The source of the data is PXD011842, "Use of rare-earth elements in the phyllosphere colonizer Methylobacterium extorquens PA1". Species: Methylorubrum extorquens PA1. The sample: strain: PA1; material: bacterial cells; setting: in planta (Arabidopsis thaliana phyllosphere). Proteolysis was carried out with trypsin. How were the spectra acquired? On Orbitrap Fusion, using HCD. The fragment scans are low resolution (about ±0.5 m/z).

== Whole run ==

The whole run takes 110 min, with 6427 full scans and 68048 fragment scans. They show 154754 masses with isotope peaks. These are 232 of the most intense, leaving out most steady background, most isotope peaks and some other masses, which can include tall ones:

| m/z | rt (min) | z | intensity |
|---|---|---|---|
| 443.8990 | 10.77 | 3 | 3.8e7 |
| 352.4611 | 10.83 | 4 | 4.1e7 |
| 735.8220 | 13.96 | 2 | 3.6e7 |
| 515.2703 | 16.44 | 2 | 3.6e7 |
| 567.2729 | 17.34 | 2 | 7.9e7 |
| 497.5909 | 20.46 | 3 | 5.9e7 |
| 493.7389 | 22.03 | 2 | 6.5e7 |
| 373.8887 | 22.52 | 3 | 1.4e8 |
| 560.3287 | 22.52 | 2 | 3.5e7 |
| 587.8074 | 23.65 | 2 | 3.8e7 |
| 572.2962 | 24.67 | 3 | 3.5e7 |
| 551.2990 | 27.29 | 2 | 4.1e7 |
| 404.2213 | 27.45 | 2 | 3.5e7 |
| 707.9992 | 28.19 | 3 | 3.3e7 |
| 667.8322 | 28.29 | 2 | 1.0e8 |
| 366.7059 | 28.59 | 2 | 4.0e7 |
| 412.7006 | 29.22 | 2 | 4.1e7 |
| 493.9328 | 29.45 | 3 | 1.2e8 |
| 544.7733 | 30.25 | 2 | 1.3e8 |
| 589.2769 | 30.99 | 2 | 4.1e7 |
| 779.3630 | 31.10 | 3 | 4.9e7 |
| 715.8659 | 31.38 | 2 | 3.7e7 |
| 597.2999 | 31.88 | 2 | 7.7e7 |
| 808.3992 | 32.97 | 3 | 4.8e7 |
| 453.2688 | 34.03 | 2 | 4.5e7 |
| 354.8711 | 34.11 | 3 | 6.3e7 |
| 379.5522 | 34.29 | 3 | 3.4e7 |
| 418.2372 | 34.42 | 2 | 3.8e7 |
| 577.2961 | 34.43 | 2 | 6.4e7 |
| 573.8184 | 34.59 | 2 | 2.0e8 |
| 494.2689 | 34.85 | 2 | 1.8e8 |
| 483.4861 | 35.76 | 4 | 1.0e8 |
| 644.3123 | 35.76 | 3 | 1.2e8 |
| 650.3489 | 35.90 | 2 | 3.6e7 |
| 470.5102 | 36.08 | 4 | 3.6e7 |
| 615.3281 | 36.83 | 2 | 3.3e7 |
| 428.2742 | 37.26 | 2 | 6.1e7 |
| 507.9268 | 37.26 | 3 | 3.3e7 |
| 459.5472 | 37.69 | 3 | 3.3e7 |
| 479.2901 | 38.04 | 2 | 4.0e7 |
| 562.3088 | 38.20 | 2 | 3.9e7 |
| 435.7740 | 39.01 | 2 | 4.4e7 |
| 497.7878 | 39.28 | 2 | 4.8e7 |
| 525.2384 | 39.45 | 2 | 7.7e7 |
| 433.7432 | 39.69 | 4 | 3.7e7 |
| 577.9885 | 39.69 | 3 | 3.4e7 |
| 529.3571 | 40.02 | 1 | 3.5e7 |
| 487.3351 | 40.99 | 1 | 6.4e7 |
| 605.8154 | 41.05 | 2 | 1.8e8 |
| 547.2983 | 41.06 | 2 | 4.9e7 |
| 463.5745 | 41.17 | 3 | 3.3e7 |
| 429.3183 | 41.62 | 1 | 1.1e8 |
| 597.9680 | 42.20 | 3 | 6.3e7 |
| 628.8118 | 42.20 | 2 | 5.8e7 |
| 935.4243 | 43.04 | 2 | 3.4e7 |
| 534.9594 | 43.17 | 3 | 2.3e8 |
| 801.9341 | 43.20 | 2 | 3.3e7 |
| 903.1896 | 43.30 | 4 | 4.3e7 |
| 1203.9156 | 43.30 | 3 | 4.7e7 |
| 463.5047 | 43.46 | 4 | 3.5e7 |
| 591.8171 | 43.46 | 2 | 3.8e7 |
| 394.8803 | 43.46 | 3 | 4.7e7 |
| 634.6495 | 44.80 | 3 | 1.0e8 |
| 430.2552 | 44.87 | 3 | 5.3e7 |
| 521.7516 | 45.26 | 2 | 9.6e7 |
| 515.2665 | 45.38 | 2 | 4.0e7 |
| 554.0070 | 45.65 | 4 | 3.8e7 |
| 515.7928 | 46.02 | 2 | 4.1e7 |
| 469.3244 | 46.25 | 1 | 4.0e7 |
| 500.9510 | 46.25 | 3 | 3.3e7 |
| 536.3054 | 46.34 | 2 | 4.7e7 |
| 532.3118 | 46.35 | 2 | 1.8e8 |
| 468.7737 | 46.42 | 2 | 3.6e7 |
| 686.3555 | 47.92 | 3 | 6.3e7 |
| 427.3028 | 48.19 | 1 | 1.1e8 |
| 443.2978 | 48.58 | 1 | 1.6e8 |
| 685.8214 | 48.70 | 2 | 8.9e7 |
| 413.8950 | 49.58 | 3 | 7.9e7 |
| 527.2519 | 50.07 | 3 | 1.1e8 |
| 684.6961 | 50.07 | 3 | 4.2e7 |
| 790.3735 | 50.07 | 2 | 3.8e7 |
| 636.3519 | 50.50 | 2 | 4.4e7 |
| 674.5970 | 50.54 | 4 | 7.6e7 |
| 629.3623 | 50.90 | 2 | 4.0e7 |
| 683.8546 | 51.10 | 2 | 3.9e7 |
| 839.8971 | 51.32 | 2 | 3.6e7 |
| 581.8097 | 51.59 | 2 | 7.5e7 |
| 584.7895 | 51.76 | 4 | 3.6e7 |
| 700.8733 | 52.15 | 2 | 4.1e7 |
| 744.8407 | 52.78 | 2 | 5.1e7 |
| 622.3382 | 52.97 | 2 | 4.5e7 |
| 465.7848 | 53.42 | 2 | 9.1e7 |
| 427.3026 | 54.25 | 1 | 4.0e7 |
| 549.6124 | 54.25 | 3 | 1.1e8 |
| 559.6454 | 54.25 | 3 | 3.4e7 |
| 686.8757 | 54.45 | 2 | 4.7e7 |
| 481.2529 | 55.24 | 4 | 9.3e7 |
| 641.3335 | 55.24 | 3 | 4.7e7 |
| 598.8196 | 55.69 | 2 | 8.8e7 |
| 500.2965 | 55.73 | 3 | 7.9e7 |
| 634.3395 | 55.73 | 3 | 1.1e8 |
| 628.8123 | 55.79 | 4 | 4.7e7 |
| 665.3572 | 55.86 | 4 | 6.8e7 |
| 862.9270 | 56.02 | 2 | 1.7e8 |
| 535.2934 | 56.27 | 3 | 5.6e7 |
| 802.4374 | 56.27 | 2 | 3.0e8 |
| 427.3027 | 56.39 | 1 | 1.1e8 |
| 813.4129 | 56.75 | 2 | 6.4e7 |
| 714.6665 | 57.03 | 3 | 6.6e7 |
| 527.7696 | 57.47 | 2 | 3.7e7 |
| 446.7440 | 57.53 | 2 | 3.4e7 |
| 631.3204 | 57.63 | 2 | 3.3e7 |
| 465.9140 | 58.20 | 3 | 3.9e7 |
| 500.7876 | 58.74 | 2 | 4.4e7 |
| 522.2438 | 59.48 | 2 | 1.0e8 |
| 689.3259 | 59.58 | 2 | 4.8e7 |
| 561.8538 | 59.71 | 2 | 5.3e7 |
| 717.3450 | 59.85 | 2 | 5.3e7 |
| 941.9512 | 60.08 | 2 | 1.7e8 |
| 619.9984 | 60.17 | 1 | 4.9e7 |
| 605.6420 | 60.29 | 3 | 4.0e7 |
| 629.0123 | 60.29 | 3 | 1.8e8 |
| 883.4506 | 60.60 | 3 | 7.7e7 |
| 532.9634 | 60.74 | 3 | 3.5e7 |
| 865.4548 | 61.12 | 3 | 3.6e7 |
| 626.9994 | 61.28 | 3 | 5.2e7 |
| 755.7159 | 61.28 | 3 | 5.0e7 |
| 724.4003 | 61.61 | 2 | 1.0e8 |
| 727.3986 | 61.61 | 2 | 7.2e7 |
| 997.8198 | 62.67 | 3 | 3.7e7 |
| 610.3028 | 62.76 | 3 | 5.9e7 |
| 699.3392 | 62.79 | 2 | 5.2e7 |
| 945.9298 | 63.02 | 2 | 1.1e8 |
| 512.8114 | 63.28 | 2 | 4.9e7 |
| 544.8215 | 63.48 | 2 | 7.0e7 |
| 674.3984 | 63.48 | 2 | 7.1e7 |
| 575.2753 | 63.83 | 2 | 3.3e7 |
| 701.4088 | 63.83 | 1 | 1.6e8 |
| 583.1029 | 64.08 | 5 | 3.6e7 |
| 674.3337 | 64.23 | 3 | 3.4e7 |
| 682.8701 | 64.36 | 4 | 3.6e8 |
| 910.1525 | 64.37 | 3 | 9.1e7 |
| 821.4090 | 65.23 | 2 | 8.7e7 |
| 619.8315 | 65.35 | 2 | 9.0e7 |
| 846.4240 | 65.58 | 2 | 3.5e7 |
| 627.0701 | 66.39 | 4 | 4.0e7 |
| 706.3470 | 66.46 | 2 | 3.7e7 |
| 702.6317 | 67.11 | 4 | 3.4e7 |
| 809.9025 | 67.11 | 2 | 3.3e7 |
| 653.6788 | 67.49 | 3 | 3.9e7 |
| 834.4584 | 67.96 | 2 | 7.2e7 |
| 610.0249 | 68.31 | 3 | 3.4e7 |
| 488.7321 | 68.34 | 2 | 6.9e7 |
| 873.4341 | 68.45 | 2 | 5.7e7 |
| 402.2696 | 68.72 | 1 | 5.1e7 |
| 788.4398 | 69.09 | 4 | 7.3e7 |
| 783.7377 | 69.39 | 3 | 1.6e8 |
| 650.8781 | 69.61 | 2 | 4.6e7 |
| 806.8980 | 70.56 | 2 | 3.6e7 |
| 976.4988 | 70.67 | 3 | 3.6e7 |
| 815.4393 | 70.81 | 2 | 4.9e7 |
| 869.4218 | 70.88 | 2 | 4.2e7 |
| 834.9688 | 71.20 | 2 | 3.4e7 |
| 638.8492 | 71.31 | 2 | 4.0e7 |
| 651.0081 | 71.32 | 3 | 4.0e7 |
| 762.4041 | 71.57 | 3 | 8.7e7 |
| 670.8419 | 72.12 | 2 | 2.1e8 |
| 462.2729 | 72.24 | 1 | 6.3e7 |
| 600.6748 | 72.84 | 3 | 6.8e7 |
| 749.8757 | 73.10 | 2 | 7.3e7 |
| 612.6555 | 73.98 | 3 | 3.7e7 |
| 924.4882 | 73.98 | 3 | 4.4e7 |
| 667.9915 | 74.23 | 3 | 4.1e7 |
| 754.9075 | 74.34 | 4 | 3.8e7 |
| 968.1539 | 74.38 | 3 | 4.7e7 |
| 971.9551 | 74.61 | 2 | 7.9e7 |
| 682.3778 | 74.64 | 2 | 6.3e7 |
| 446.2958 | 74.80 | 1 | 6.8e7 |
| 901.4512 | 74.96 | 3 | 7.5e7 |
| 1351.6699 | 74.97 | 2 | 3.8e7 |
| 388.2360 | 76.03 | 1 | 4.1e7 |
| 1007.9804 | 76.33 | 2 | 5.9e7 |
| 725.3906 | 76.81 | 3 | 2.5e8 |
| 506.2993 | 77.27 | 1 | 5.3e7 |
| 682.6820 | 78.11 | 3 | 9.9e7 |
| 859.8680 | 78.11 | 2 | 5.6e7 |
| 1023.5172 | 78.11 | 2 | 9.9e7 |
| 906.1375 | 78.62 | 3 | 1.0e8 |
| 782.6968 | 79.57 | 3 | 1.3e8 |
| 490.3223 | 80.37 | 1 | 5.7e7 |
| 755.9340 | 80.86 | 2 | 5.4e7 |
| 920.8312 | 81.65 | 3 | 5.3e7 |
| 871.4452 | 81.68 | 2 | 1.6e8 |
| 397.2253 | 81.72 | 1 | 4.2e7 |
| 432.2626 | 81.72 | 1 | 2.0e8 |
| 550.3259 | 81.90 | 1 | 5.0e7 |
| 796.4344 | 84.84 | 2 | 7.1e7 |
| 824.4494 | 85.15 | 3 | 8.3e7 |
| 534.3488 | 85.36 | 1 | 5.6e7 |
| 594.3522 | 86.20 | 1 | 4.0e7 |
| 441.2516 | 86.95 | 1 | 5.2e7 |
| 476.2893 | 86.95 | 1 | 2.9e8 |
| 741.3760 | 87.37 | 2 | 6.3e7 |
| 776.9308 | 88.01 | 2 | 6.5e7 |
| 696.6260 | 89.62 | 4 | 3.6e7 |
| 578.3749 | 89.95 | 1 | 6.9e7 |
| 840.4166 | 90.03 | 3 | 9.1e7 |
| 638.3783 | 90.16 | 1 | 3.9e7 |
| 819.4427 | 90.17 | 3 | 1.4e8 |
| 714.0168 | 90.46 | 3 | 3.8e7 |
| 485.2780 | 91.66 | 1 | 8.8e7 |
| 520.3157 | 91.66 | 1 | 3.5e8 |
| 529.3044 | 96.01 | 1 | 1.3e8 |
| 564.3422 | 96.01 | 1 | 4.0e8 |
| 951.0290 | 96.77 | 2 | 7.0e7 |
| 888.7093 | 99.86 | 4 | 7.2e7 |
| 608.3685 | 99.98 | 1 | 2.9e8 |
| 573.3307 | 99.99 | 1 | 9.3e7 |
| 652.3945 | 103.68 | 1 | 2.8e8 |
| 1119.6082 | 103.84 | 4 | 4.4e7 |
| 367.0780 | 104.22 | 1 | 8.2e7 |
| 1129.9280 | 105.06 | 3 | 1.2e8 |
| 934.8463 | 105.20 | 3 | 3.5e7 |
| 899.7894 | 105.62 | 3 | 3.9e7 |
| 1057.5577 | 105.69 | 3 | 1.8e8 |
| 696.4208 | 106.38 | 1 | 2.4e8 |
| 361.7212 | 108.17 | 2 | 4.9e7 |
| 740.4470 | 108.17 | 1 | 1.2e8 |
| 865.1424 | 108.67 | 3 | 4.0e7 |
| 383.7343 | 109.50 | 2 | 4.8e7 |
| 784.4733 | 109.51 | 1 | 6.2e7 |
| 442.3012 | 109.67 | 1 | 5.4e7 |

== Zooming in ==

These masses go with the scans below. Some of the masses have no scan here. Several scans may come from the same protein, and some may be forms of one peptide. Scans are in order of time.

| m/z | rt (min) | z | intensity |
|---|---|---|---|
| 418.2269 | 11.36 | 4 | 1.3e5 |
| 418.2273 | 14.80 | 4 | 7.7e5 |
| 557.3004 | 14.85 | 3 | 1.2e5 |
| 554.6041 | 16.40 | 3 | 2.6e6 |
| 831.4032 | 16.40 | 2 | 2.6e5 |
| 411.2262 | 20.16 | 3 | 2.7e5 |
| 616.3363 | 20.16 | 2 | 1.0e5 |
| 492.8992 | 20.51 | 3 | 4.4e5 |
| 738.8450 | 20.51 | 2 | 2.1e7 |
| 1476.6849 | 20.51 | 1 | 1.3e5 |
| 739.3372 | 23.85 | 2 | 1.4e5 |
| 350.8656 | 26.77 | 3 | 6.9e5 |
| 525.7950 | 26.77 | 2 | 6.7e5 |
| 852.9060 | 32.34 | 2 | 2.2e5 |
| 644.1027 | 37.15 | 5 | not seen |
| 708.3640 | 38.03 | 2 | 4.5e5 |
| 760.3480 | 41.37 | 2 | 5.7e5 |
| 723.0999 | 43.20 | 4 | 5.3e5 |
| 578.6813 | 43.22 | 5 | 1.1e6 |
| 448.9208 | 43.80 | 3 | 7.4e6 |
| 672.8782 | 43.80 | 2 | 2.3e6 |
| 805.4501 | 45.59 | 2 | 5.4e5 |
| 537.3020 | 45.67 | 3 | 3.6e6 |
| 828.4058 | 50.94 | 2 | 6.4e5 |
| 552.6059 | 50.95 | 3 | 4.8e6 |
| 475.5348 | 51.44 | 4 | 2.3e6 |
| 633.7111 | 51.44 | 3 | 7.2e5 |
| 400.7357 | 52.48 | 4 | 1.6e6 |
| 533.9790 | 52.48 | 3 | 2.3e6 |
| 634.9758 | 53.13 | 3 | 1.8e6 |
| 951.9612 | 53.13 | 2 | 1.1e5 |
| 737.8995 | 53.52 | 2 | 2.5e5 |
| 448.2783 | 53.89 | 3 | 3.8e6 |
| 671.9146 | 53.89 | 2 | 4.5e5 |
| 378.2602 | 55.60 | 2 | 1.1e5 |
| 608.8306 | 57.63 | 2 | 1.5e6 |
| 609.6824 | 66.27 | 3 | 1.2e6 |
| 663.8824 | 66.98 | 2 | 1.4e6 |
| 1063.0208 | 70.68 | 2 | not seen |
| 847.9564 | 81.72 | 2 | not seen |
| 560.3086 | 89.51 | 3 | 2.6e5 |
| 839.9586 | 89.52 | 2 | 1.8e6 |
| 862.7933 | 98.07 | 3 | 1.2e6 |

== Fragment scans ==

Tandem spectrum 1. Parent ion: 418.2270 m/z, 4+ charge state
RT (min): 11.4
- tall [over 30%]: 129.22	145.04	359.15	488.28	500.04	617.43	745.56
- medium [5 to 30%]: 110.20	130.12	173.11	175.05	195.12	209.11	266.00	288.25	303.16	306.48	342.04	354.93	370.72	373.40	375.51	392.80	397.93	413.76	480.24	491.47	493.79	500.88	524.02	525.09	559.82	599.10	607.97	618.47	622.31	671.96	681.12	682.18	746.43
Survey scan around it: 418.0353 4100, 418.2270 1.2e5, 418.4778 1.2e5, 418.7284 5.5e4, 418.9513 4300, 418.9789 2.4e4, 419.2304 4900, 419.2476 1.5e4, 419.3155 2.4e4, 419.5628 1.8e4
Interpretation: TAHKN[Deamidated]GTTLKEEALR
Certainty: 0.80
Other candidates: none
Source protein: Fumarate hydratase class II (fumC, B7KQG6, Methylorubrum extorquens), if the peptide is right
Annotated peaks: 110.20 is imm(H), 145.04 is a2, 173.11 is b2, 175.05 is y1, 288.25 is y2, 359.15 is y3, 373.40 is y6^2 or y10^3, 397.93 is b8-H2O^2, 413.76 is parent-H2O^4, 480.24 is y8^2, 488.28 is y4, 500.04 is y13^3, 617.43 is y5, 618.47 is y5 isotope, 681.12 is y12^2, 745.56 is y6, 746.43 is y6 isotope

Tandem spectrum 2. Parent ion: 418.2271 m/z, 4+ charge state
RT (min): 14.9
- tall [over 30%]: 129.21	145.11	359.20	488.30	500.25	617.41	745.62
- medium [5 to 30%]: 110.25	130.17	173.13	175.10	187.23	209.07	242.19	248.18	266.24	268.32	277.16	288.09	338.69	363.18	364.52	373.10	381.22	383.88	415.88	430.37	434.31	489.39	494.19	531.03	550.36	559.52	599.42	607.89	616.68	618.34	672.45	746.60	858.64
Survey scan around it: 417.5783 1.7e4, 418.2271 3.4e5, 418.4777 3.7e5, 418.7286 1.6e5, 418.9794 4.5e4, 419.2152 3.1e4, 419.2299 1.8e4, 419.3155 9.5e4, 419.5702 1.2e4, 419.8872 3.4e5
Interpretation: TAHKN[Deamidated]GTTLKEEALR
Certainty: 0.90
Other candidates: none
Source protein: Fumarate hydratase class II (fumC, B7KQG6, Methylorubrum extorquens)
Annotated peaks: 110.25 is imm(H), 145.11 is a2, 173.13 is b2, 175.10 is y1, 277.16 is b5^2, 288.09 is y2, 359.20 is y3, 488.30 is y4, 489.39 is y4 isotope, 500.25 is y13^3, 531.03 is y9^2, 559.52 is y10^2, 599.42 is y5-H2O, 617.41 is y5, 618.34 is y5 isotope, 745.62 is y6, 746.60 is y6 isotope, 858.64 is y7

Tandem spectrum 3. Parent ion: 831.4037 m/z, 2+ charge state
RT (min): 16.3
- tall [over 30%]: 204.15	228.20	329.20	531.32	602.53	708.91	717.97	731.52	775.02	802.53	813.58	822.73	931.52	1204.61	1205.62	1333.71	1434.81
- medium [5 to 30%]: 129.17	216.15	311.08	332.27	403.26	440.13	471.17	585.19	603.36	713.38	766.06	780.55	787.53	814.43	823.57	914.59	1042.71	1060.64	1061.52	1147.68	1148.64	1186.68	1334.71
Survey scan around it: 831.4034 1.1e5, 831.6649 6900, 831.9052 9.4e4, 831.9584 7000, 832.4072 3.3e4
Interpretation: INTEGSEEAEAGAAKGK
Certainty: 0.99
Other candidates: none
Source protein: Uncharacterized protein (Mchl_3906, B7KYG7, Methylorubrum extorquens)
Annotated peaks: 129.17 is y1-H2O, 204.15 is y2, 228.20 is b2, 311.08 is b3-H2O, 329.20 is b3, 332.27 is y3, 403.26 is y4, 440.13 is b4-H2O, 531.32 is y6, 585.19 is b6-NH3, 602.53 is y7, 603.36 is y7 isotope, 713.38 is b7-H2O, 717.97 is y15^2, 731.52 is y8, 766.06 is y16-H2O^2, 775.02 is y16^2, 802.53 is y9, 822.73 is parent-H2O^2, 914.59 is y10-NH3 or b9-NH3, 931.52 is y10 or b9, 1042.71 is b10-H2O or y11-H2O, 1060.64 is y11, 1061.52 is y11 isotope, 1147.68 is y12, 1148.64 is y12 isotope, 1186.68 is y13-H2O, 1204.61 is y13, 1205.62 is y13 isotope, 1333.71 is y14, 1334.71 is y14 isotope, 1434.81 is y15

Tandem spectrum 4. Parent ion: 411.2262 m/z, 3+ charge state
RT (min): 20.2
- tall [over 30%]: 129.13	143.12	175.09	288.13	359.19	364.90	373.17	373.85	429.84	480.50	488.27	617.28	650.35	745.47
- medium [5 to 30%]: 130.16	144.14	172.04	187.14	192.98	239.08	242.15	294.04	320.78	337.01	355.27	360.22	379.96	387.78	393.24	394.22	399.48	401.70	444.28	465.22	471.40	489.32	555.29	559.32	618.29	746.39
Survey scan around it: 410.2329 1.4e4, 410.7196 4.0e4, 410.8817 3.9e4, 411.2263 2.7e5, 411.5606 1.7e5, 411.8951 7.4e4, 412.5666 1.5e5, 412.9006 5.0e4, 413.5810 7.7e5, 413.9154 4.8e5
Relative to scan 2, this peptide measures about 438.22 Da lighter. Recurring here: scan 2's y1, y2, y3, y4, y5, y6 and y10^2.
Interpretation: NGTTLKEEALR
Certainty: 0.99
Other candidates: none
Source protein: Fumarate hydratase class II (fumC, B7KQG6, Methylorubrum extorquens)
Annotated peaks: 172.04 is b2, 175.09 is y1, 288.13 is y2, 320.78 is y8^3, 359.19 is y3, 360.22 is y3 isotope, 373.17 is y6^2 or b7^2, 429.84 is y7^2, 480.50 is y8^2, 488.27 is y4, 489.32 is y4 isotope, 559.32 is y10^2, 617.28 is y5, 618.29 is y5 isotope, 745.47 is y6, 746.39 is y6 isotope

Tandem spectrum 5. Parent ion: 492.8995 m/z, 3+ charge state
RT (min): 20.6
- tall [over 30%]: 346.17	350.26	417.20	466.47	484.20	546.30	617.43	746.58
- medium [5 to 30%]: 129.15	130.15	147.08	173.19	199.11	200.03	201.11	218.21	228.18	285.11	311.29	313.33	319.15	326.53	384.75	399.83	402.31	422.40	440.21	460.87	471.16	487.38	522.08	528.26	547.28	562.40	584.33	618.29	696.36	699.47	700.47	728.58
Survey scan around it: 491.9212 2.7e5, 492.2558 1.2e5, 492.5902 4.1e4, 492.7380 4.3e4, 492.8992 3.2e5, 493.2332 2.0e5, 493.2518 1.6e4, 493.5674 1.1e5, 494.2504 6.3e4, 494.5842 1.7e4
Relative to scan 3, this peptide measures about 185.12 Da lighter. Shared peaks include scan 3's b2. Shifted by that mass: scan 3's y3 to 147.08 (y1 here), y4 to 218.21 (y2 here), y6 to 346.17 (y4 here), y7 to 417.20 (y5 here), y8 to 546.30 (y6 here).
Interpretation: INTEGSEEAEAGAAK
Certainty: 0.99
Other candidates: none
Source protein: Uncharacterized protein (Mchl_3906, B7KYG7, Methylorubrum extorquens)
Annotated peaks: 129.15 is y1-H2O, 147.08 is y1, 201.11 is y2-NH3, 218.21 is y2, 228.18 is b2, 346.17 is y4, 417.20 is y5, 440.21 is b4-H2O, 466.47 is b9^2, 528.26 is y6-H2O, 546.30 is y6, 547.28 is y6 isotope, 584.33 is b6-H2O, 617.43 is y7, 618.29 is y7 isotope, 746.58 is y8

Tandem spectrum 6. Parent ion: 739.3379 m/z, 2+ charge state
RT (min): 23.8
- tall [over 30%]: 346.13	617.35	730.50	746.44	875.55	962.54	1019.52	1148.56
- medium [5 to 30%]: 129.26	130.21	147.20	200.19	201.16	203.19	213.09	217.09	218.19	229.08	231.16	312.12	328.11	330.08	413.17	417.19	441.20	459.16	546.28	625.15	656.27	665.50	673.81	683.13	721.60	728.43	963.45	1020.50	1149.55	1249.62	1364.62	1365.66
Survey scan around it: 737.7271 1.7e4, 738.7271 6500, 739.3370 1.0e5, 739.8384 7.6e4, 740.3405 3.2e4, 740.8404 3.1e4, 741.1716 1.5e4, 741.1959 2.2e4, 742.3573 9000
Compared with scan 5, the neutral mass is about 0.98 Da heavier. Recurring here: scan 5's y1, y2, y4, y5, y6, y7 and y8.
Interpretation: IN[Deamidated]TEGSEEAEAGAAK
Certainty: 0.99
Other candidates: none
Source protein: Uncharacterized protein (Mchl_3906, B7KYG7, Methylorubrum extorquens)
Annotated peaks: 147.20 is y1, 200.19 is y2-H2O, 201.16 is a2 or y2-NH3, 218.19 is y2, 229.08 is b2, 312.12 is b3-H2O, 330.08 is b3, 346.13 is y4, 417.19 is y5, 441.20 is b4-H2O, 459.16 is b4, 546.28 is y6, 617.35 is y7, 673.81 is y14-H2O^2, 683.13 is y14^2, 728.43 is y8-H2O, 730.50 is parent-H2O^2, 746.44 is y8, 875.55 is y9, 962.54 is y10, 963.45 is y10 isotope, 1019.52 is y11, 1020.50 is y11 isotope, 1148.56 is y12, 1149.55 is y12 isotope, 1249.62 is y13, 1364.62 is y14, 1365.66 is y14 isotope

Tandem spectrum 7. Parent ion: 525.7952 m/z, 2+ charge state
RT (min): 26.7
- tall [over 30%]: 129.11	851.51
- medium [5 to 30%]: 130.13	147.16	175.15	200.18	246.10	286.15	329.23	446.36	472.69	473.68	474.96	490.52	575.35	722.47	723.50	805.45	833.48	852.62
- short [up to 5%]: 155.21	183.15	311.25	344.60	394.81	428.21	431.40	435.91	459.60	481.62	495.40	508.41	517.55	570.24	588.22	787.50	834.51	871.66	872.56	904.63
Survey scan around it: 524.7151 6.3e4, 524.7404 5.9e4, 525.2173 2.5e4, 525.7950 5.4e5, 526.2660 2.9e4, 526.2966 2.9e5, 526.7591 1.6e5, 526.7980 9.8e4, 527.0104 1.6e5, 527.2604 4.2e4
Interpretation: AKEFESIVK
Certainty: 0.99
Other candidates: none
Source protein: Fumarate hydratase class II (fumC, B7KQG6, Methylorubrum extorquens)
Annotated peaks: 129.11 is y1-H2O, 147.16 is y1, 183.15 is b2-NH3, 200.18 is b2, 246.10 is y2, 311.25 is b3-H2O, 329.23 is b3, 446.36 is y4, 490.52 is y8^2, 575.35 is y5, 588.22 is b5-NH3, 722.47 is y6, 723.50 is y6 isotope, 787.50 is b7-H2O, 805.45 is b7, 833.48 is y7-H2O, 851.51 is y7, 852.62 is y7 isotope, 904.63 is b8

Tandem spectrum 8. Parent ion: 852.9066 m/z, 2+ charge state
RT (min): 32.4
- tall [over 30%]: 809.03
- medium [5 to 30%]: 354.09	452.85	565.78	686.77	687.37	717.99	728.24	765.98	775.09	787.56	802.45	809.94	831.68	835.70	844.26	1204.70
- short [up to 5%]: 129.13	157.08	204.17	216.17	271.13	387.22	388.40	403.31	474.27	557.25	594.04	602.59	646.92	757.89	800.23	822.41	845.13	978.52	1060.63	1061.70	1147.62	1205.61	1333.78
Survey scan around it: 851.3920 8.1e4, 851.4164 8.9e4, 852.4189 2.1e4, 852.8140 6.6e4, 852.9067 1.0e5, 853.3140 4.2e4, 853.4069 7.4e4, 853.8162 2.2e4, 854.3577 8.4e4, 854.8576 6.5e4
Relative to scan 3, the neutral mass is about 43.01 Da heavier. Shared peaks include scan 3's y7, y9, y11, y12, y13, y14, y15^2 and y16^2. Shifted by that mass: that scan's b2 to 271.13.
Interpretation: [Carbamyl]-INTEGSEEAEAGAAKGK
Certainty: 0.85
Other candidates: none
Source protein: Uncharacterized protein (Mchl_3906, B7KYG7, Methylorubrum extorquens)
Annotated peaks: 157.08 is b1, 204.17 is y2, 271.13 is b2, 354.09 is b3-H2O, 403.31 is y4, 474.27 is y5, 594.04 is y13-H2O^2, 602.59 is y7, 717.99 is y15^2, 765.98 is y16-H2O^2, 775.09 is y16^2, 802.45 is y9, 844.26 is parent-H2O^2, 1060.63 is y11, 1147.62 is y12, 1204.70 is y13, 1205.61 is y13 isotope, 1333.78 is y14

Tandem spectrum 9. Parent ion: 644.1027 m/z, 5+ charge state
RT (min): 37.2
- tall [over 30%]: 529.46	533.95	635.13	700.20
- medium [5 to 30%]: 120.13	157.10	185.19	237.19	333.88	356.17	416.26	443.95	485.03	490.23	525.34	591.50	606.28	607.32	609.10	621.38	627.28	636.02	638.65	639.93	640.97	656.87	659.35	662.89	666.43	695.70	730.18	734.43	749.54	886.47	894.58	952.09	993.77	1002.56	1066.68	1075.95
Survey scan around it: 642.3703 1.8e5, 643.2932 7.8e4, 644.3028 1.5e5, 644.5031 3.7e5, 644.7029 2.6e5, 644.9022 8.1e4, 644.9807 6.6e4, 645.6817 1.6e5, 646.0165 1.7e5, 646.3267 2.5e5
Interpretation: SPVHPNDHC[Carbamidomethyl]NRGQSSNDTFPTAMHIAVAR
Certainty: 0.90
Other candidates: none
Source protein: Fumarate hydratase class II (fumC, B7KQG6, Methylorubrum extorquens)
Annotated peaks: 120.13 is imm(F), 157.10 is a2 or y1-H2O, 185.19 is b2, 333.88 is y6^2, 416.26 is y4, 529.46 is y5, 533.95 is y10^2, 607.32 is y11^2, 635.13 is y18^3 or b17^3, 666.43 is y6, 894.58 is b16^2, 952.09 is b17^2 or y18^2, 1002.56 is b18^2, 1066.68 is y10, 1075.95 is b19^2

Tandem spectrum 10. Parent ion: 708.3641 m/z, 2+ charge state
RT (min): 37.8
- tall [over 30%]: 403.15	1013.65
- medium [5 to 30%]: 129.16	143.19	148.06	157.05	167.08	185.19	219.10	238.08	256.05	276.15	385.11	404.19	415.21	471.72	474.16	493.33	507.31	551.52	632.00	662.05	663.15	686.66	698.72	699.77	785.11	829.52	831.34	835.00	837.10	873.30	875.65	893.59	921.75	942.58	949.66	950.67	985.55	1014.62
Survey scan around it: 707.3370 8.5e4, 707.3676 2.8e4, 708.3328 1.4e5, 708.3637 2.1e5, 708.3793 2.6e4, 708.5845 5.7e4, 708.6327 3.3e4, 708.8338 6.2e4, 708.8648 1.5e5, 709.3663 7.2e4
Interpretation: VVRPETM[Oxidation]LAPSAE
Certainty: 0.99
Other candidates: none
Source protein: Fumarate hydratase class II (fumC, B7KQG6, Methylorubrum extorquens)
Annotated peaks: 148.06 is y1, 219.10 is y2, 385.11 is y4-H2O, 403.15 is y4, 404.19 is y4 isotope, 474.16 is y5, 507.31 is b9^2, 829.52 is b7, 942.58 is b8, 985.55 is a9, 1013.65 is b9, 1014.62 is b9 isotope

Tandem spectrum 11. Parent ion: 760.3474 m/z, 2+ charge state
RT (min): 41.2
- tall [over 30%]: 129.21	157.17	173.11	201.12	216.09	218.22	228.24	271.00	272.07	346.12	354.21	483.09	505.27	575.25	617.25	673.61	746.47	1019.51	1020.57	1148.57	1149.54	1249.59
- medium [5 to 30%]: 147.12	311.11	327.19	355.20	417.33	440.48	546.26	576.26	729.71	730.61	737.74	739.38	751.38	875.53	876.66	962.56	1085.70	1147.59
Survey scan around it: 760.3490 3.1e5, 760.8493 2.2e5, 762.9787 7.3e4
Relative to scan 5, this peptide measures about 43.00 Da heavier. Shared peaks include scan 5's y1, y2, y4, y5, y6, y7 and y8.
Interpretation: [Carbamyl]-INTEGSEEAEAGAAK
Certainty: 0.85
Other candidates: none
Source protein: Uncharacterized protein (Mchl_3906, B7KYG7, Methylorubrum extorquens)
Annotated peaks: 129.21 is a1 or y1-H2O, 147.12 is y1, 157.17 is b1, 218.22 is y2, 346.12 is y4, 354.21 is b3-H2O, 417.33 is y5, 546.26 is y6, 575.25 is y12^2, 617.25 is y7, 746.47 is y8, 751.38 is parent-H2O^2, 875.53 is y9, 876.66 is y9 isotope, 962.56 is y10, 1019.51 is y11, 1020.57 is y11 isotope, 1148.57 is y12, 1249.59 is y13

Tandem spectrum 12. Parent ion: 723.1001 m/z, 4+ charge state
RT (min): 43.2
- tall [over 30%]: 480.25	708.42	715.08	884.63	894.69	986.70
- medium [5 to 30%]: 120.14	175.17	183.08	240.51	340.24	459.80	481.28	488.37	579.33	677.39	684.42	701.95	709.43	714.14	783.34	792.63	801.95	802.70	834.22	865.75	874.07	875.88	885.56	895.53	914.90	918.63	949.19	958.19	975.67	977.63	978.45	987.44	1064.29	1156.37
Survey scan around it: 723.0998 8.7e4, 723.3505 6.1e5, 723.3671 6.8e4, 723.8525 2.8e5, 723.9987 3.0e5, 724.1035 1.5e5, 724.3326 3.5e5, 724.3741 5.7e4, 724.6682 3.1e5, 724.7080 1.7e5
Interpretation: SPHENPSVETRTESDTFGPIEVPAHR
Certainty: 0.90
Other candidates: none
Source protein: Fumarate hydratase class II (fumC, B7KQG6, Methylorubrum extorquens)
Annotated peaks: 120.14 is imm(F), 175.17 is y1, 459.80 is y8^2, 480.25 is y4, 481.28 is y4 isotope, 488.37 is y9^2, 579.33 is y5, 708.42 is y6, 709.43 is y6 isotope, 834.22 is b15^2, 875.88 is b16-NH3^2 or b16-H2O^2, 884.63 is b16^2, 918.63 is y8, 949.19 is b17-H2O^2, 958.19 is b17^2, 975.67 is y9, 977.63 is b18-H2O^2 or b9, 986.70 is b18^2, 1156.37 is b21^2

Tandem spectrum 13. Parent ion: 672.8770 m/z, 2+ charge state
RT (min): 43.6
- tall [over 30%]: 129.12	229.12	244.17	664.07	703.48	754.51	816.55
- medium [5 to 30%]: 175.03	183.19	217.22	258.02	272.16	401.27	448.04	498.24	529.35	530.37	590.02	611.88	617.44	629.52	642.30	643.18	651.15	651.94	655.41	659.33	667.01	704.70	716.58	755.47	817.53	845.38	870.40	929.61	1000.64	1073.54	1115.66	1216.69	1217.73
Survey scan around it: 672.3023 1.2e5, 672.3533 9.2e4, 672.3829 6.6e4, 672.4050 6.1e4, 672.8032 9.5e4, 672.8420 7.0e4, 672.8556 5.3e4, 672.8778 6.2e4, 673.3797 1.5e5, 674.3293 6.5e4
Interpretation: KTDALLSQIAER
Certainty: 0.99
Other candidates: none
Source protein: Uncharacterized protein (Mchl_3906, B7KYG7, Methylorubrum extorquens)
Annotated peaks: 175.03 is y1, 529.35 is b5, 642.30 is b6, 643.18 is b6 isotope, 664.07 is parent-H2O^2, 703.48 is y6, 816.55 is y7, 817.53 is y7 isotope, 929.61 is y8, 1000.64 is y9, 1115.66 is y10, 1216.69 is y11, 1217.73 is y11 isotope

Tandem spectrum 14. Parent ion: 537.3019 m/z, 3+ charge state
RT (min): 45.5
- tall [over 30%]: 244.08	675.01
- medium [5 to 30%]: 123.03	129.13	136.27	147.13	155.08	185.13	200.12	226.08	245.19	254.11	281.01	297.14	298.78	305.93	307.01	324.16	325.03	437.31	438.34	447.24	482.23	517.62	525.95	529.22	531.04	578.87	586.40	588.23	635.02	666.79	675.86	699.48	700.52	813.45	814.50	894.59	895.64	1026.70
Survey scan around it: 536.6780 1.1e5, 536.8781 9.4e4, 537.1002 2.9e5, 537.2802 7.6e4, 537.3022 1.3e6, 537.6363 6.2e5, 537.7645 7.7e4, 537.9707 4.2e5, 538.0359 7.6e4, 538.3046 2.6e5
Interpretation: QAAALVNKDLGGLDPK
Certainty: 0.99
Other candidates: none
Source protein: Fumarate hydratase class II (fumC, B7KQG6, Methylorubrum extorquens)
Annotated peaks: 129.13 is y1-H2O, 136.27 is b3^2, 147.13 is y1, 200.12 is b2, 226.08 is y2-H2O, 244.08 is y2, 254.11 is b3-NH3, 324.16 is b4-H2O, 437.31 is b5-H2O, 438.34 is b5-NH3, 529.22 is y5, 586.40 is y6, 635.02 is y12^2, 675.01 is b14-H2O^2, 699.48 is y7, 700.52 is y7 isotope, 894.59 is b9-NH3

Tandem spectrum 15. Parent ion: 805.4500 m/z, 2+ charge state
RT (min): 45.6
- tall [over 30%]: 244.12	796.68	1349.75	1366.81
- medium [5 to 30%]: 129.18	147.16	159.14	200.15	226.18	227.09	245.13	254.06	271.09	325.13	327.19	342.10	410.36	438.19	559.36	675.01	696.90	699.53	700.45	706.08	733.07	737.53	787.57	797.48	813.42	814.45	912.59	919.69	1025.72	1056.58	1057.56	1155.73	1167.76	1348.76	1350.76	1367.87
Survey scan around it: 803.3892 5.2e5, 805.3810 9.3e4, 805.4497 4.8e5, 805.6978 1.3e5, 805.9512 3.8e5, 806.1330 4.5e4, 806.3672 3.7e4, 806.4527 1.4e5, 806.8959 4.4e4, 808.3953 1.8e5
Same neutral mass as scan 14, in a different charge state and at about the same time. Shared peaks include scan 14's b2, y1, y2 and y7.
Interpretation: QAAALVNKDLGGLDPK
Certainty: 0.99
Other candidates: none
Source protein: Fumarate hydratase class II (fumC, B7KQG6, Methylorubrum extorquens)
Annotated peaks: 129.18 is y1-H2O, 147.16 is y1, 200.15 is b2, 226.18 is y2-H2O, 244.12 is y2, 254.06 is b3-NH3, 271.09 is b3, 325.13 is b4-NH3, 438.19 is b5-NH3, 696.90 is y14-H2O^2, 699.53 is y7, 700.45 is y7 isotope, 706.08 is y14^2, 796.68 is parent-H2O^2, 814.45 is y8, 1056.58 is y10, 1057.56 is y10 isotope, 1155.73 is y11, 1348.76 is b14-H2O, 1349.75 is b14-NH3, 1350.76 is b14-NH3 isotope, 1366.81 is b14, 1367.87 is b14 isotope

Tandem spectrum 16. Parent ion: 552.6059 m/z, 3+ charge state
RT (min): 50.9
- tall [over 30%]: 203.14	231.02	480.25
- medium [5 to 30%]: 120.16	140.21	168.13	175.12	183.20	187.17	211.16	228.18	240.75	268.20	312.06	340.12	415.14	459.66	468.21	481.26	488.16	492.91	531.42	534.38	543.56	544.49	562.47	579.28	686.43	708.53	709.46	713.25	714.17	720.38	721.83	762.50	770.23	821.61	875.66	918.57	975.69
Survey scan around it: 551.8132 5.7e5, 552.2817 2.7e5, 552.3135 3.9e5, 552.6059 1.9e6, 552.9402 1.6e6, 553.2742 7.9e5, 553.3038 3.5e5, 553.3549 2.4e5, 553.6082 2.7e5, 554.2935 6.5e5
Against scan 12, this peptide measures about 1233.58 Da lighter. The peaks in common include scan 12's y1, y4, y5, y6, y8, y8^2, y9 and y9^2.
Interpretation: TESDTFGPIEVPAHR
Certainty: 0.99
Other candidates: none
Source protein: Fumarate hydratase class II (fumC, B7KQG6, Methylorubrum extorquens)
Annotated peaks: 120.16 is imm(F), 175.12 is y1, 203.14 is a2, 231.02 is b2, 240.75 is y4^2, 312.06 is y2, 415.14 is b4-H2O, 459.66 is y8^2, 480.25 is y4, 481.26 is y4 isotope, 488.16 is y9^2, 534.38 is b5, 579.28 is y5, 708.53 is y6, 709.46 is y6 isotope, 713.25 is y13^2, 821.61 is y7, 918.57 is y8, 975.69 is y9

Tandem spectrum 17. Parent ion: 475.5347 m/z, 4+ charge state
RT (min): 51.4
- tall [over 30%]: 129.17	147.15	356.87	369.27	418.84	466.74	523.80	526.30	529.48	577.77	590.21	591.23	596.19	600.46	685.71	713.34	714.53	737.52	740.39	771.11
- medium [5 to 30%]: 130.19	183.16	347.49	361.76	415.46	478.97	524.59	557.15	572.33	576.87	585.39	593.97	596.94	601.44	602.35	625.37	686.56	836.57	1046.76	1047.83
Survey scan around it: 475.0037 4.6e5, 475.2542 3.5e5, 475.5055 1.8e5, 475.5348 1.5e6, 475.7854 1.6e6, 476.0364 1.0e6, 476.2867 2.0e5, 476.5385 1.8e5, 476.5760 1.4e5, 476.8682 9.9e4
Interpretation: IGTERQPAPLVHALGIVK
Certainty: 0.99
Other candidates: none
Source protein: Fumarate hydratase class II (fumC, B7KQG6, Methylorubrum extorquens)
Annotated peaks: 129.17 is y1-H2O, 147.15 is y1, 369.27 is y7^2, 418.84 is y8^2, 523.80 is y10^2, 529.48 is y5, 585.39 is b17^3, 596.19 is y17^3, 600.46 is y6, 685.71 is b13^2, 737.52 is y7, 771.11 is b15^2, 836.57 is y8, 1046.76 is y10, 1047.83 is y10 isotope

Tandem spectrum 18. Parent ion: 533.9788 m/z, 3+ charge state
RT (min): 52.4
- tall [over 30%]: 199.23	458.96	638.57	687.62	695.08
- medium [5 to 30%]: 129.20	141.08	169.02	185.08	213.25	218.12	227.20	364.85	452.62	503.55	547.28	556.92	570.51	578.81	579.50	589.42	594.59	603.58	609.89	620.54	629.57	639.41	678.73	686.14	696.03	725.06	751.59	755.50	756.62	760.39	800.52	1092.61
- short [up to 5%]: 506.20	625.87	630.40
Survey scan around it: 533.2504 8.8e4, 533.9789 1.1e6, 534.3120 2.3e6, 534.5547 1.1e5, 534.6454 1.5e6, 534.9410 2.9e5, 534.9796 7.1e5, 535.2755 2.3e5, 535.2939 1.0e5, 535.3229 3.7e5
Interpretation: LLPALSHLHTALDAK
Certainty: 0.98
Other candidates: none
Source protein: Fumarate hydratase class II (fumC, B7KQG6, Methylorubrum extorquens)
Annotated peaks: 129.20 is y1-H2O, 199.23 is a2, 218.12 is y2, 227.20 is b2, 364.85 is y10^3, 458.96 is y13^3, 503.55 is y9^2, 547.28 is y10^2, 594.59 is y11-H2O^2, 603.58 is y11^2, 638.57 is y12^2, 687.62 is y13^2, 755.50 is y7, 1092.61 is y10

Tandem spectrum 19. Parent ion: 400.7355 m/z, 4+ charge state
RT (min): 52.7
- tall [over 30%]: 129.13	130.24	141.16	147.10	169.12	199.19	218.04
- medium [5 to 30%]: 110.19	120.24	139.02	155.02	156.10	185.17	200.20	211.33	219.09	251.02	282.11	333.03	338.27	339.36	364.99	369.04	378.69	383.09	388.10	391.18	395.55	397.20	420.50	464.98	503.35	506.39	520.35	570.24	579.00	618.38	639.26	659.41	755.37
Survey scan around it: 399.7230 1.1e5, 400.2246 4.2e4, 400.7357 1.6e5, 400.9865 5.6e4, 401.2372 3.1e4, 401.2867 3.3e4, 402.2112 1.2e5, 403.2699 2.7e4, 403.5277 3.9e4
Same neutral mass as scan 18, in a different charge state and at about the same time. The peaks in common include scan 18's y2, y7, y9^2 and y10^3.
Interpretation: LLPALSHLHTALDAK
Certainty: 0.99
Other candidates: none
Source protein: Fumarate hydratase class II (fumC, B7KQG6, Methylorubrum extorquens)
Annotated peaks: 110.19 is imm(H), 129.13 is y1-H2O, 147.10 is y1, 199.19 is a2, 218.04 is y2, 333.03 is y3, 364.99 is y10^3, 378.69 is y7^2, 503.35 is y9^2, 618.38 is y6, 639.26 is y12^2, 755.37 is y7

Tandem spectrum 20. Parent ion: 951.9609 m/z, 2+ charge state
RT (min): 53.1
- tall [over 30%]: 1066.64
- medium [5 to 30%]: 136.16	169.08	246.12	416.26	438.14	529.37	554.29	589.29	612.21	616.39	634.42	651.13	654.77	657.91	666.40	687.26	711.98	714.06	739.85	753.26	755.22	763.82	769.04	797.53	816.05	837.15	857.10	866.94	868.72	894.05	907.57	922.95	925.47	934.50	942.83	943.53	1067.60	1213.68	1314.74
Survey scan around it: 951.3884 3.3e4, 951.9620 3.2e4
Against scan 9, this peptide measures about 1313.57 Da lighter. Shared peaks include scan 9's y4, y5, y6 and y10.
Interpretation: GQSSNDTFPTAMHIAVAR
Certainty: 0.99
Other candidates: none
Source protein: Fumarate hydratase class II (fumC, B7KQG6, Methylorubrum extorquens)
Annotated peaks: 169.08 is b2-NH3, 246.12 is y2, 416.26 is y4, 529.37 is y5, 589.29 is b6, 657.91 is y12^2, 666.40 is y6, 797.53 is y7, 816.05 is y15^2, 868.72 is y8, 934.50 is b9, 942.83 is parent-H2O^2, 1066.64 is y10, 1067.60 is y10 isotope, 1213.68 is y11, 1314.74 is y12

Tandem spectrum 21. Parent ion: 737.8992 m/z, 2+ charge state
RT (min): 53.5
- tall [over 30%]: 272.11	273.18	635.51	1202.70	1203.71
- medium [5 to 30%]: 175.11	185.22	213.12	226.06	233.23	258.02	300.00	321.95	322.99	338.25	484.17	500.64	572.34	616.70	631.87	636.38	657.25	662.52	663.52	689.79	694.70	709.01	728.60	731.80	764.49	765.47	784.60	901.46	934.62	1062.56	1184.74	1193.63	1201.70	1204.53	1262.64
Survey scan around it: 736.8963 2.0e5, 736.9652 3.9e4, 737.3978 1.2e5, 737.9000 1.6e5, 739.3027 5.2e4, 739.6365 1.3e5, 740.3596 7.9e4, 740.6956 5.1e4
Interpretation: VLAEQGLEPTVYR
Certainty: 0.99
Other candidates: none
Source protein: ABC-type multidrug transport system ATPase and permease components-like protein (Mchl_4922, B7KSL9, Methylorubrum extorquens)
Annotated peaks: 175.11 is y1, 185.22 is a2, 213.12 is b2, 300.00 is b6^2, 338.25 is y2, 631.87 is y11^2, 635.51 is y5, 636.38 is y5 isotope, 764.49 is y6, 765.47 is y6 isotope, 934.62 is y8, 1062.56 is y9, 1262.64 is y11

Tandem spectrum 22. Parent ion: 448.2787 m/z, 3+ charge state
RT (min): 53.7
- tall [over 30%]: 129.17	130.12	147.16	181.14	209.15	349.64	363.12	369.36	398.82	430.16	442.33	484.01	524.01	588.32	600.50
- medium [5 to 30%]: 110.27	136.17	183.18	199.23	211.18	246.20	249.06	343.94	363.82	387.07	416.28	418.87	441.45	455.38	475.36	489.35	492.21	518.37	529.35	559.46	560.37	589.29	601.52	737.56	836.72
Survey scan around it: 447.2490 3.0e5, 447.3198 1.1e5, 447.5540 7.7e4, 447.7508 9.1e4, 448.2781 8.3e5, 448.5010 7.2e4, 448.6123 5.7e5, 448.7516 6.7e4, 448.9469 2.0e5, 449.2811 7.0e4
Compared with scan 17, this peptide measures about 556.30 Da lighter. Shared peaks include that scan's y1, y5, y6, y7, y7^2, y8^2 and y10^2.
Interpretation: QPAPLVHALGIVK
Certainty: 0.99
Other candidates: none
Source protein: Fumarate hydratase class II (fumC, B7KQG6, Methylorubrum extorquens)
Annotated peaks: 129.17 is y1-H2O, 147.16 is y1, 246.20 is y2, 349.64 is y10^3, 369.36 is y7^2, 398.82 is b8-H2O^2, 416.28 is y4, 418.87 is y8^2, 442.33 is parent-H2O^3, 455.38 is b9-H2O^2, 475.36 is y9^2, 484.01 is b10-H2O^2, 489.35 is b5-H2O, 524.01 is y10^2, 529.35 is y5, 559.46 is y11^2, 600.50 is y6, 601.52 is y6 isotope, 737.56 is y7

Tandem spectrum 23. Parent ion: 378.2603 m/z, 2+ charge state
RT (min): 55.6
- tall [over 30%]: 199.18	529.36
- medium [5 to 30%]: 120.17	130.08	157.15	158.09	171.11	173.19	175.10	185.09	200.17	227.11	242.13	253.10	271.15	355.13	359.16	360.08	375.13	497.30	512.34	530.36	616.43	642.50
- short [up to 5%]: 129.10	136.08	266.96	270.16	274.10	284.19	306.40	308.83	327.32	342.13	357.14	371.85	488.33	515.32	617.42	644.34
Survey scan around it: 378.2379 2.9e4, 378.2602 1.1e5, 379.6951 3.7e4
Interpretation: LIGLALR
Certainty: 0.85
Other candidates: none
Source protein: ABC-type multidrug transport system ATPase and permease components-like protein (Mchl_4922, B7KSL9, Methylorubrum extorquens)
Annotated peaks: 157.15 is y1-H2O, 158.09 is y1-NH3, 175.10 is y1, 199.18 is a2, 227.11 is b2, 270.16 is y2-H2O, 271.15 is y2-NH3, 284.19 is b3, 359.16 is y3, 512.34 is y5-NH3, 529.36 is y5, 530.36 is y5 isotope, 642.50 is y6

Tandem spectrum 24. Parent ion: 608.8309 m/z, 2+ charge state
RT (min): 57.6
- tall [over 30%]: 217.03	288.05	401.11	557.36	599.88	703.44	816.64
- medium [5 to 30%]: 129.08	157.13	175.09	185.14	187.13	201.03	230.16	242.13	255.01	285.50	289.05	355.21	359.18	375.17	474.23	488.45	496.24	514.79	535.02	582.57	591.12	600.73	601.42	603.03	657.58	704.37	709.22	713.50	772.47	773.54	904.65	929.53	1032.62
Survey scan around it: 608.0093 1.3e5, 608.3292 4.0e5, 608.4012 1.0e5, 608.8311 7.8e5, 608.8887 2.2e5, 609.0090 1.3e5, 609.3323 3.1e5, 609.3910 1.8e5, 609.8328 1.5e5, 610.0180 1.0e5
Relative to scan 13, this peptide measures about 128.09 Da lighter. Recurring here: that scan's y1, y6, y7 and y8. Shifted by that mass: that scan's b5 to 401.11 (b4 here).
Interpretation: TDALLSQIAER
Certainty: 0.99
Other candidates: none
Source protein: Uncharacterized protein (Mchl_3906, B7KYG7, Methylorubrum extorquens)
Annotated peaks: 157.13 is y1-H2O, 175.09 is y1, 217.03 is b2, 288.05 is b3, 375.17 is y3, 401.11 is b4, 488.45 is y4, 496.24 is b5-H2O, 599.88 is parent-H2O^2, 601.42 is b6, 703.44 is y6, 704.37 is y6 isotope, 816.64 is y7, 929.53 is y8

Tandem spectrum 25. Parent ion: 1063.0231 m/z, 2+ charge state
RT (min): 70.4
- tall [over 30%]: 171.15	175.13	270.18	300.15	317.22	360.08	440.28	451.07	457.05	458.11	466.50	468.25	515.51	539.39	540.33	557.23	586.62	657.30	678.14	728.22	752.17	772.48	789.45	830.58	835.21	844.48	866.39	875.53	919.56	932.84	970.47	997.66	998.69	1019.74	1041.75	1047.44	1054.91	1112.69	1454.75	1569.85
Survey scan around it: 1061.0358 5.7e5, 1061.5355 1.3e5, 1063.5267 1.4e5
Interpretation: GLEASVDPEDDPATAAAVVAAR
Certainty: 0.99
Other candidates: none
Source protein: ABC-type multidrug transport system ATPase and permease components-like protein (Mchl_4922, B7KSL9, Methylorubrum extorquens)
Annotated peaks: 171.15 is b2, 175.13 is y1, 300.15 is b3, 317.22 is y3, 440.28 is b5-H2O, 515.51 is y5, 539.39 is b6-H2O, 557.23 is b6, 586.62 is y6, 657.30 is y7, 728.22 is y8, 997.66 is y11, 1112.69 is y12

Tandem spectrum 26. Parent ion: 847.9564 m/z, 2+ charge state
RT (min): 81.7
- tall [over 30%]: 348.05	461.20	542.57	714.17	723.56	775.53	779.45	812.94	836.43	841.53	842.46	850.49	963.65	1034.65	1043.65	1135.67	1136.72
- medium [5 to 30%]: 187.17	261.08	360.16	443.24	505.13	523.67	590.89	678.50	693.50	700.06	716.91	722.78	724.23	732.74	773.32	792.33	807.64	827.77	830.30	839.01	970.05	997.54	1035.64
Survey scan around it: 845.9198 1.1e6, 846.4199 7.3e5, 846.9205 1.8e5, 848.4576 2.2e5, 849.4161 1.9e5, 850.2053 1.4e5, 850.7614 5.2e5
Interpretation: SLM[Oxidation]LVTALAPSIGYDK
Certainty: 0.90
Other candidates: none
Source protein: Fumarate hydratase class II (fumC, B7KQG6, Methylorubrum extorquens)
Annotated peaks: 443.24 is b4-H2O, 461.20 is b4, 779.45 is y7, 839.01 is parent-H2O^2, 850.49 is y8, 963.65 is y9, 1034.65 is y10, 1035.64 is y10 isotope, 1135.67 is y11, 1136.72 is y11 isotope

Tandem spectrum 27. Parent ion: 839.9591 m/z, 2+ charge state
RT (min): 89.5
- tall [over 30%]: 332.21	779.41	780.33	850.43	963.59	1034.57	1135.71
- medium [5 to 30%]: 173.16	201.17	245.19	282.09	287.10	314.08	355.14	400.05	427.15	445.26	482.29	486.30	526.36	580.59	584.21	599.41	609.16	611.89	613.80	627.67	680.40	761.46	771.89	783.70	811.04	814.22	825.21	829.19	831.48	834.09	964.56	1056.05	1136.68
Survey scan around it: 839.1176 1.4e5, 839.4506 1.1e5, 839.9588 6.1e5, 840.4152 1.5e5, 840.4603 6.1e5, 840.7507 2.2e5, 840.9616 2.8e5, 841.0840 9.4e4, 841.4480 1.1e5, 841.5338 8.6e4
Relative to scan 26, this peptide measures about 15.99 Da lighter. The peaks in common include scan 26's y7, y8, y9, y10 and y11. Shifted by that mass: that scan's b4 to 445.26.
Interpretation: SLMLVTALAPSIGYDK
Certainty: 0.99
Other candidates: none
Source protein: Fumarate hydratase class II (fumC, B7KQG6, Methylorubrum extorquens)
Annotated peaks: 173.16 is a2, 201.17 is b2, 245.19 is y2-NH3, 314.08 is b3-H2O, 332.21 is b3, 445.26 is b4, 482.29 is y4 or y9^2, 526.36 is b5-H2O, 761.46 is y7-H2O, 779.41 is y7, 780.33 is y7 isotope, 850.43 is y8, 963.59 is y9, 964.56 is y9 isotope, 1034.57 is y10, 1135.71 is y11, 1136.68 is y11 isotope

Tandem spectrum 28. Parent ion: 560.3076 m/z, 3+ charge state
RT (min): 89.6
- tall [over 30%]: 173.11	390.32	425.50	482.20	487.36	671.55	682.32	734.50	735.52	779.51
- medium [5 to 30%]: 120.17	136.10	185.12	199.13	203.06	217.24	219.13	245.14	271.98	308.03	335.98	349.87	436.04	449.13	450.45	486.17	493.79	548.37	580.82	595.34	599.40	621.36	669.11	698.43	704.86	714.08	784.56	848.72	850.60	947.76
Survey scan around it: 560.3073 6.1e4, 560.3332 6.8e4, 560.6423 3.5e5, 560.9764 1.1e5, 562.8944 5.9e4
Interpretation: SLMLVTALAPSIGYDK
Certainty: 0.90
Other candidates: none
Source protein: Fumarate hydratase class II (fumC, B7KQG6, Methylorubrum extorquens)
Annotated peaks: 136.10 is imm(Y), 173.11 is a2, 245.14 is y2-NH3, 390.32 is y7^2, 425.50 is y3, 482.20 is y4, 595.34 is y5, 599.40 is b12^2, 682.32 is y6, 698.43 is b7-H2O, 779.51 is y7, 850.60 is y8

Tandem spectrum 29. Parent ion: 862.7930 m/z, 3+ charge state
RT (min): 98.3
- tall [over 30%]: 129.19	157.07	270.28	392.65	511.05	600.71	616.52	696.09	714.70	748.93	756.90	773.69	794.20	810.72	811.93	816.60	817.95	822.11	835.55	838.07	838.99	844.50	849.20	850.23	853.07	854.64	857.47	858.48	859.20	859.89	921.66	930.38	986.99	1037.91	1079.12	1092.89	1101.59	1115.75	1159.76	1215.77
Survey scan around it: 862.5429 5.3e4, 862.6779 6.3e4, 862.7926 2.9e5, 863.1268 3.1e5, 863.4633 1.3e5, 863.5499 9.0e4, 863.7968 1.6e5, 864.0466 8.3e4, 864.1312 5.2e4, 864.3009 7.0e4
Interpretation: [Carbamyl]-LLDETLQEEKKTDALLSQIAER
Certainty: 0.35
Other candidates: none
Source protein: Uncharacterized protein (Mchl_3906, B7KYG7, Methylorubrum extorquens), if the peptide is right
Annotated peaks: 129.19 is a1, 157.07 is b1 or y1-H2O, 270.28 is b2, 616.52 is y5, 794.20 is b13^2, 816.60 is y7, 930.38 is y16^2, 986.99 is y17^2, 1101.59 is y19^2, 1115.75 is y10, 1215.77 is y21^2

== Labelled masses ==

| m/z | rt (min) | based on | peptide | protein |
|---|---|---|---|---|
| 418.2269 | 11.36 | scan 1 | TAHKN[Deamidated]GTTLKEEALR (uncertain) | fumC, if the peptide is right |
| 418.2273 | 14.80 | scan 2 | TAHKN[Deamidated]GTTLKEEALR | fumC |
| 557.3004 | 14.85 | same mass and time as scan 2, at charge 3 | TAHKN[Deamidated]GTTLKEEALR | fumC |
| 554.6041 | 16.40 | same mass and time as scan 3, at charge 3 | INTEGSEEAEAGAAKGK | Uncharacterized protein (B7KYG7) |
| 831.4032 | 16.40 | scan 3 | INTEGSEEAEAGAAKGK | Uncharacterized protein (B7KYG7) |
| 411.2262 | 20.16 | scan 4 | NGTTLKEEALR | fumC |
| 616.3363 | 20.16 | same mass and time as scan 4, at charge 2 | NGTTLKEEALR | fumC |
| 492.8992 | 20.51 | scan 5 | INTEGSEEAEAGAAK | Uncharacterized protein (B7KYG7) |
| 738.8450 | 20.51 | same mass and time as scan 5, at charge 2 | INTEGSEEAEAGAAK | Uncharacterized protein (B7KYG7) |
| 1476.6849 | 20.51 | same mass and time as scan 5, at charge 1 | INTEGSEEAEAGAAK | Uncharacterized protein (B7KYG7) |
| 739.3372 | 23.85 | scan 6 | IN[Deamidated]TEGSEEAEAGAAK | Uncharacterized protein (B7KYG7) |
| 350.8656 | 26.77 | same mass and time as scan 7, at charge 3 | AKEFESIVK | fumC |
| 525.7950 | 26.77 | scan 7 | AKEFESIVK | fumC |
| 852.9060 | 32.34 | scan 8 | [Carbamyl]-INTEGSEEAEAGAAKGK | Uncharacterized protein (B7KYG7) |
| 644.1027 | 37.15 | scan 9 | SPVHPNDHC[Carbamidomethyl]NRGQSSNDTFPTAMHIAVAR | fumC |
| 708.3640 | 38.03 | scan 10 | VVRPETM[Oxidation]LAPSAE | fumC |
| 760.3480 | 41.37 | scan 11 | [Carbamyl]-INTEGSEEAEAGAAK | Uncharacterized protein (B7KYG7) |
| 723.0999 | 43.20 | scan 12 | SPHENPSVETRTESDTFGPIEVPAHR | fumC |
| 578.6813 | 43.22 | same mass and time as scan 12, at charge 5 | SPHENPSVETRTESDTFGPIEVPAHR | fumC |
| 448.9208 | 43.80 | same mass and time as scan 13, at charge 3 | KTDALLSQIAER | Uncharacterized protein (B7KYG7) |
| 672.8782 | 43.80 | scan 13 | KTDALLSQIAER | Uncharacterized protein (B7KYG7) |
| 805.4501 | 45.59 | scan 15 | QAAALVNKDLGGLDPK | fumC |
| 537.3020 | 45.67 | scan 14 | QAAALVNKDLGGLDPK | fumC |
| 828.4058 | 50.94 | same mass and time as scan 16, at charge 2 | TESDTFGPIEVPAHR | fumC |
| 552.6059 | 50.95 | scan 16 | TESDTFGPIEVPAHR | fumC |
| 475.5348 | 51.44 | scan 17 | IGTERQPAPLVHALGIVK | fumC |
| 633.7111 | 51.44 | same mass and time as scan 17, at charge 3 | IGTERQPAPLVHALGIVK | fumC |
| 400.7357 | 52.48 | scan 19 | LLPALSHLHTALDAK | fumC |
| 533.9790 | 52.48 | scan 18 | LLPALSHLHTALDAK | fumC |
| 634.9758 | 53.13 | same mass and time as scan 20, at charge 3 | GQSSNDTFPTAMHIAVAR | fumC |
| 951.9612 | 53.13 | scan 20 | GQSSNDTFPTAMHIAVAR | fumC |
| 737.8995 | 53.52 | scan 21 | VLAEQGLEPTVYR | ABC-type multidrug transport system ATPase and permease components-like protein (B7KSL9) |
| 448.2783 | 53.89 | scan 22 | QPAPLVHALGIVK | fumC |
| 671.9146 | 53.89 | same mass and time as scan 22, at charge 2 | QPAPLVHALGIVK | fumC |
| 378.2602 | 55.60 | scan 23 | LIGLALR | ABC-type multidrug transport system ATPase and permease components-like protein (B7KSL9) |
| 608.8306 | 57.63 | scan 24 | TDALLSQIAER | Uncharacterized protein (B7KYG7) |
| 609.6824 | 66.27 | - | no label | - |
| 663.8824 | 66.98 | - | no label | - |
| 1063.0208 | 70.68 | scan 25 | GLEASVDPEDDPATAAAVVAAR | ABC-type multidrug transport system ATPase and permease components-like protein (B7KSL9) |
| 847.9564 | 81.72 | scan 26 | SLM[Oxidation]LVTALAPSIGYDK | fumC |
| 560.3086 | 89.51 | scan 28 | SLMLVTALAPSIGYDK | fumC |
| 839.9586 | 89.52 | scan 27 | SLMLVTALAPSIGYDK | fumC |
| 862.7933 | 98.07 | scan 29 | [Carbamyl]-LLDETLQEEKKTDALLSQIAER (only a guess) | Uncharacterized protein (B7KYG7), if the peptide is right |

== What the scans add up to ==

- Scans 2, 4, 7, 9, 10, 12, 14, 15, 16, 17, 18, 19, 20, 22, 26, 27 and 28: 13 peptides of Fumarate hydratase class II (fumC, B7KQG6, Methylorubrum extorquens). These scans cover residues 2-27, 42-75, 133-161, 167-190, 412-427, 434-448 and 460-472 of its 472 residues. Scan 1 may belong here too.
- Scans 3, 5, 6, 8, 11, 13 and 24: 4 peptides of Uncharacterized protein (Mchl_3906, B7KYG7, Methylorubrum extorquens). These scans cover residues 146-174 of its 180 residues. Scan 29 may belong here too.
- Scans 21, 23 and 25: 3 peptides of ABC-type multidrug transport system ATPase and permease components-like protein (Mchl_4922, B7KSL9, Methylorubrum extorquens). These scans cover residues 498-519, 652-658 and 737-749 of its 867 residues.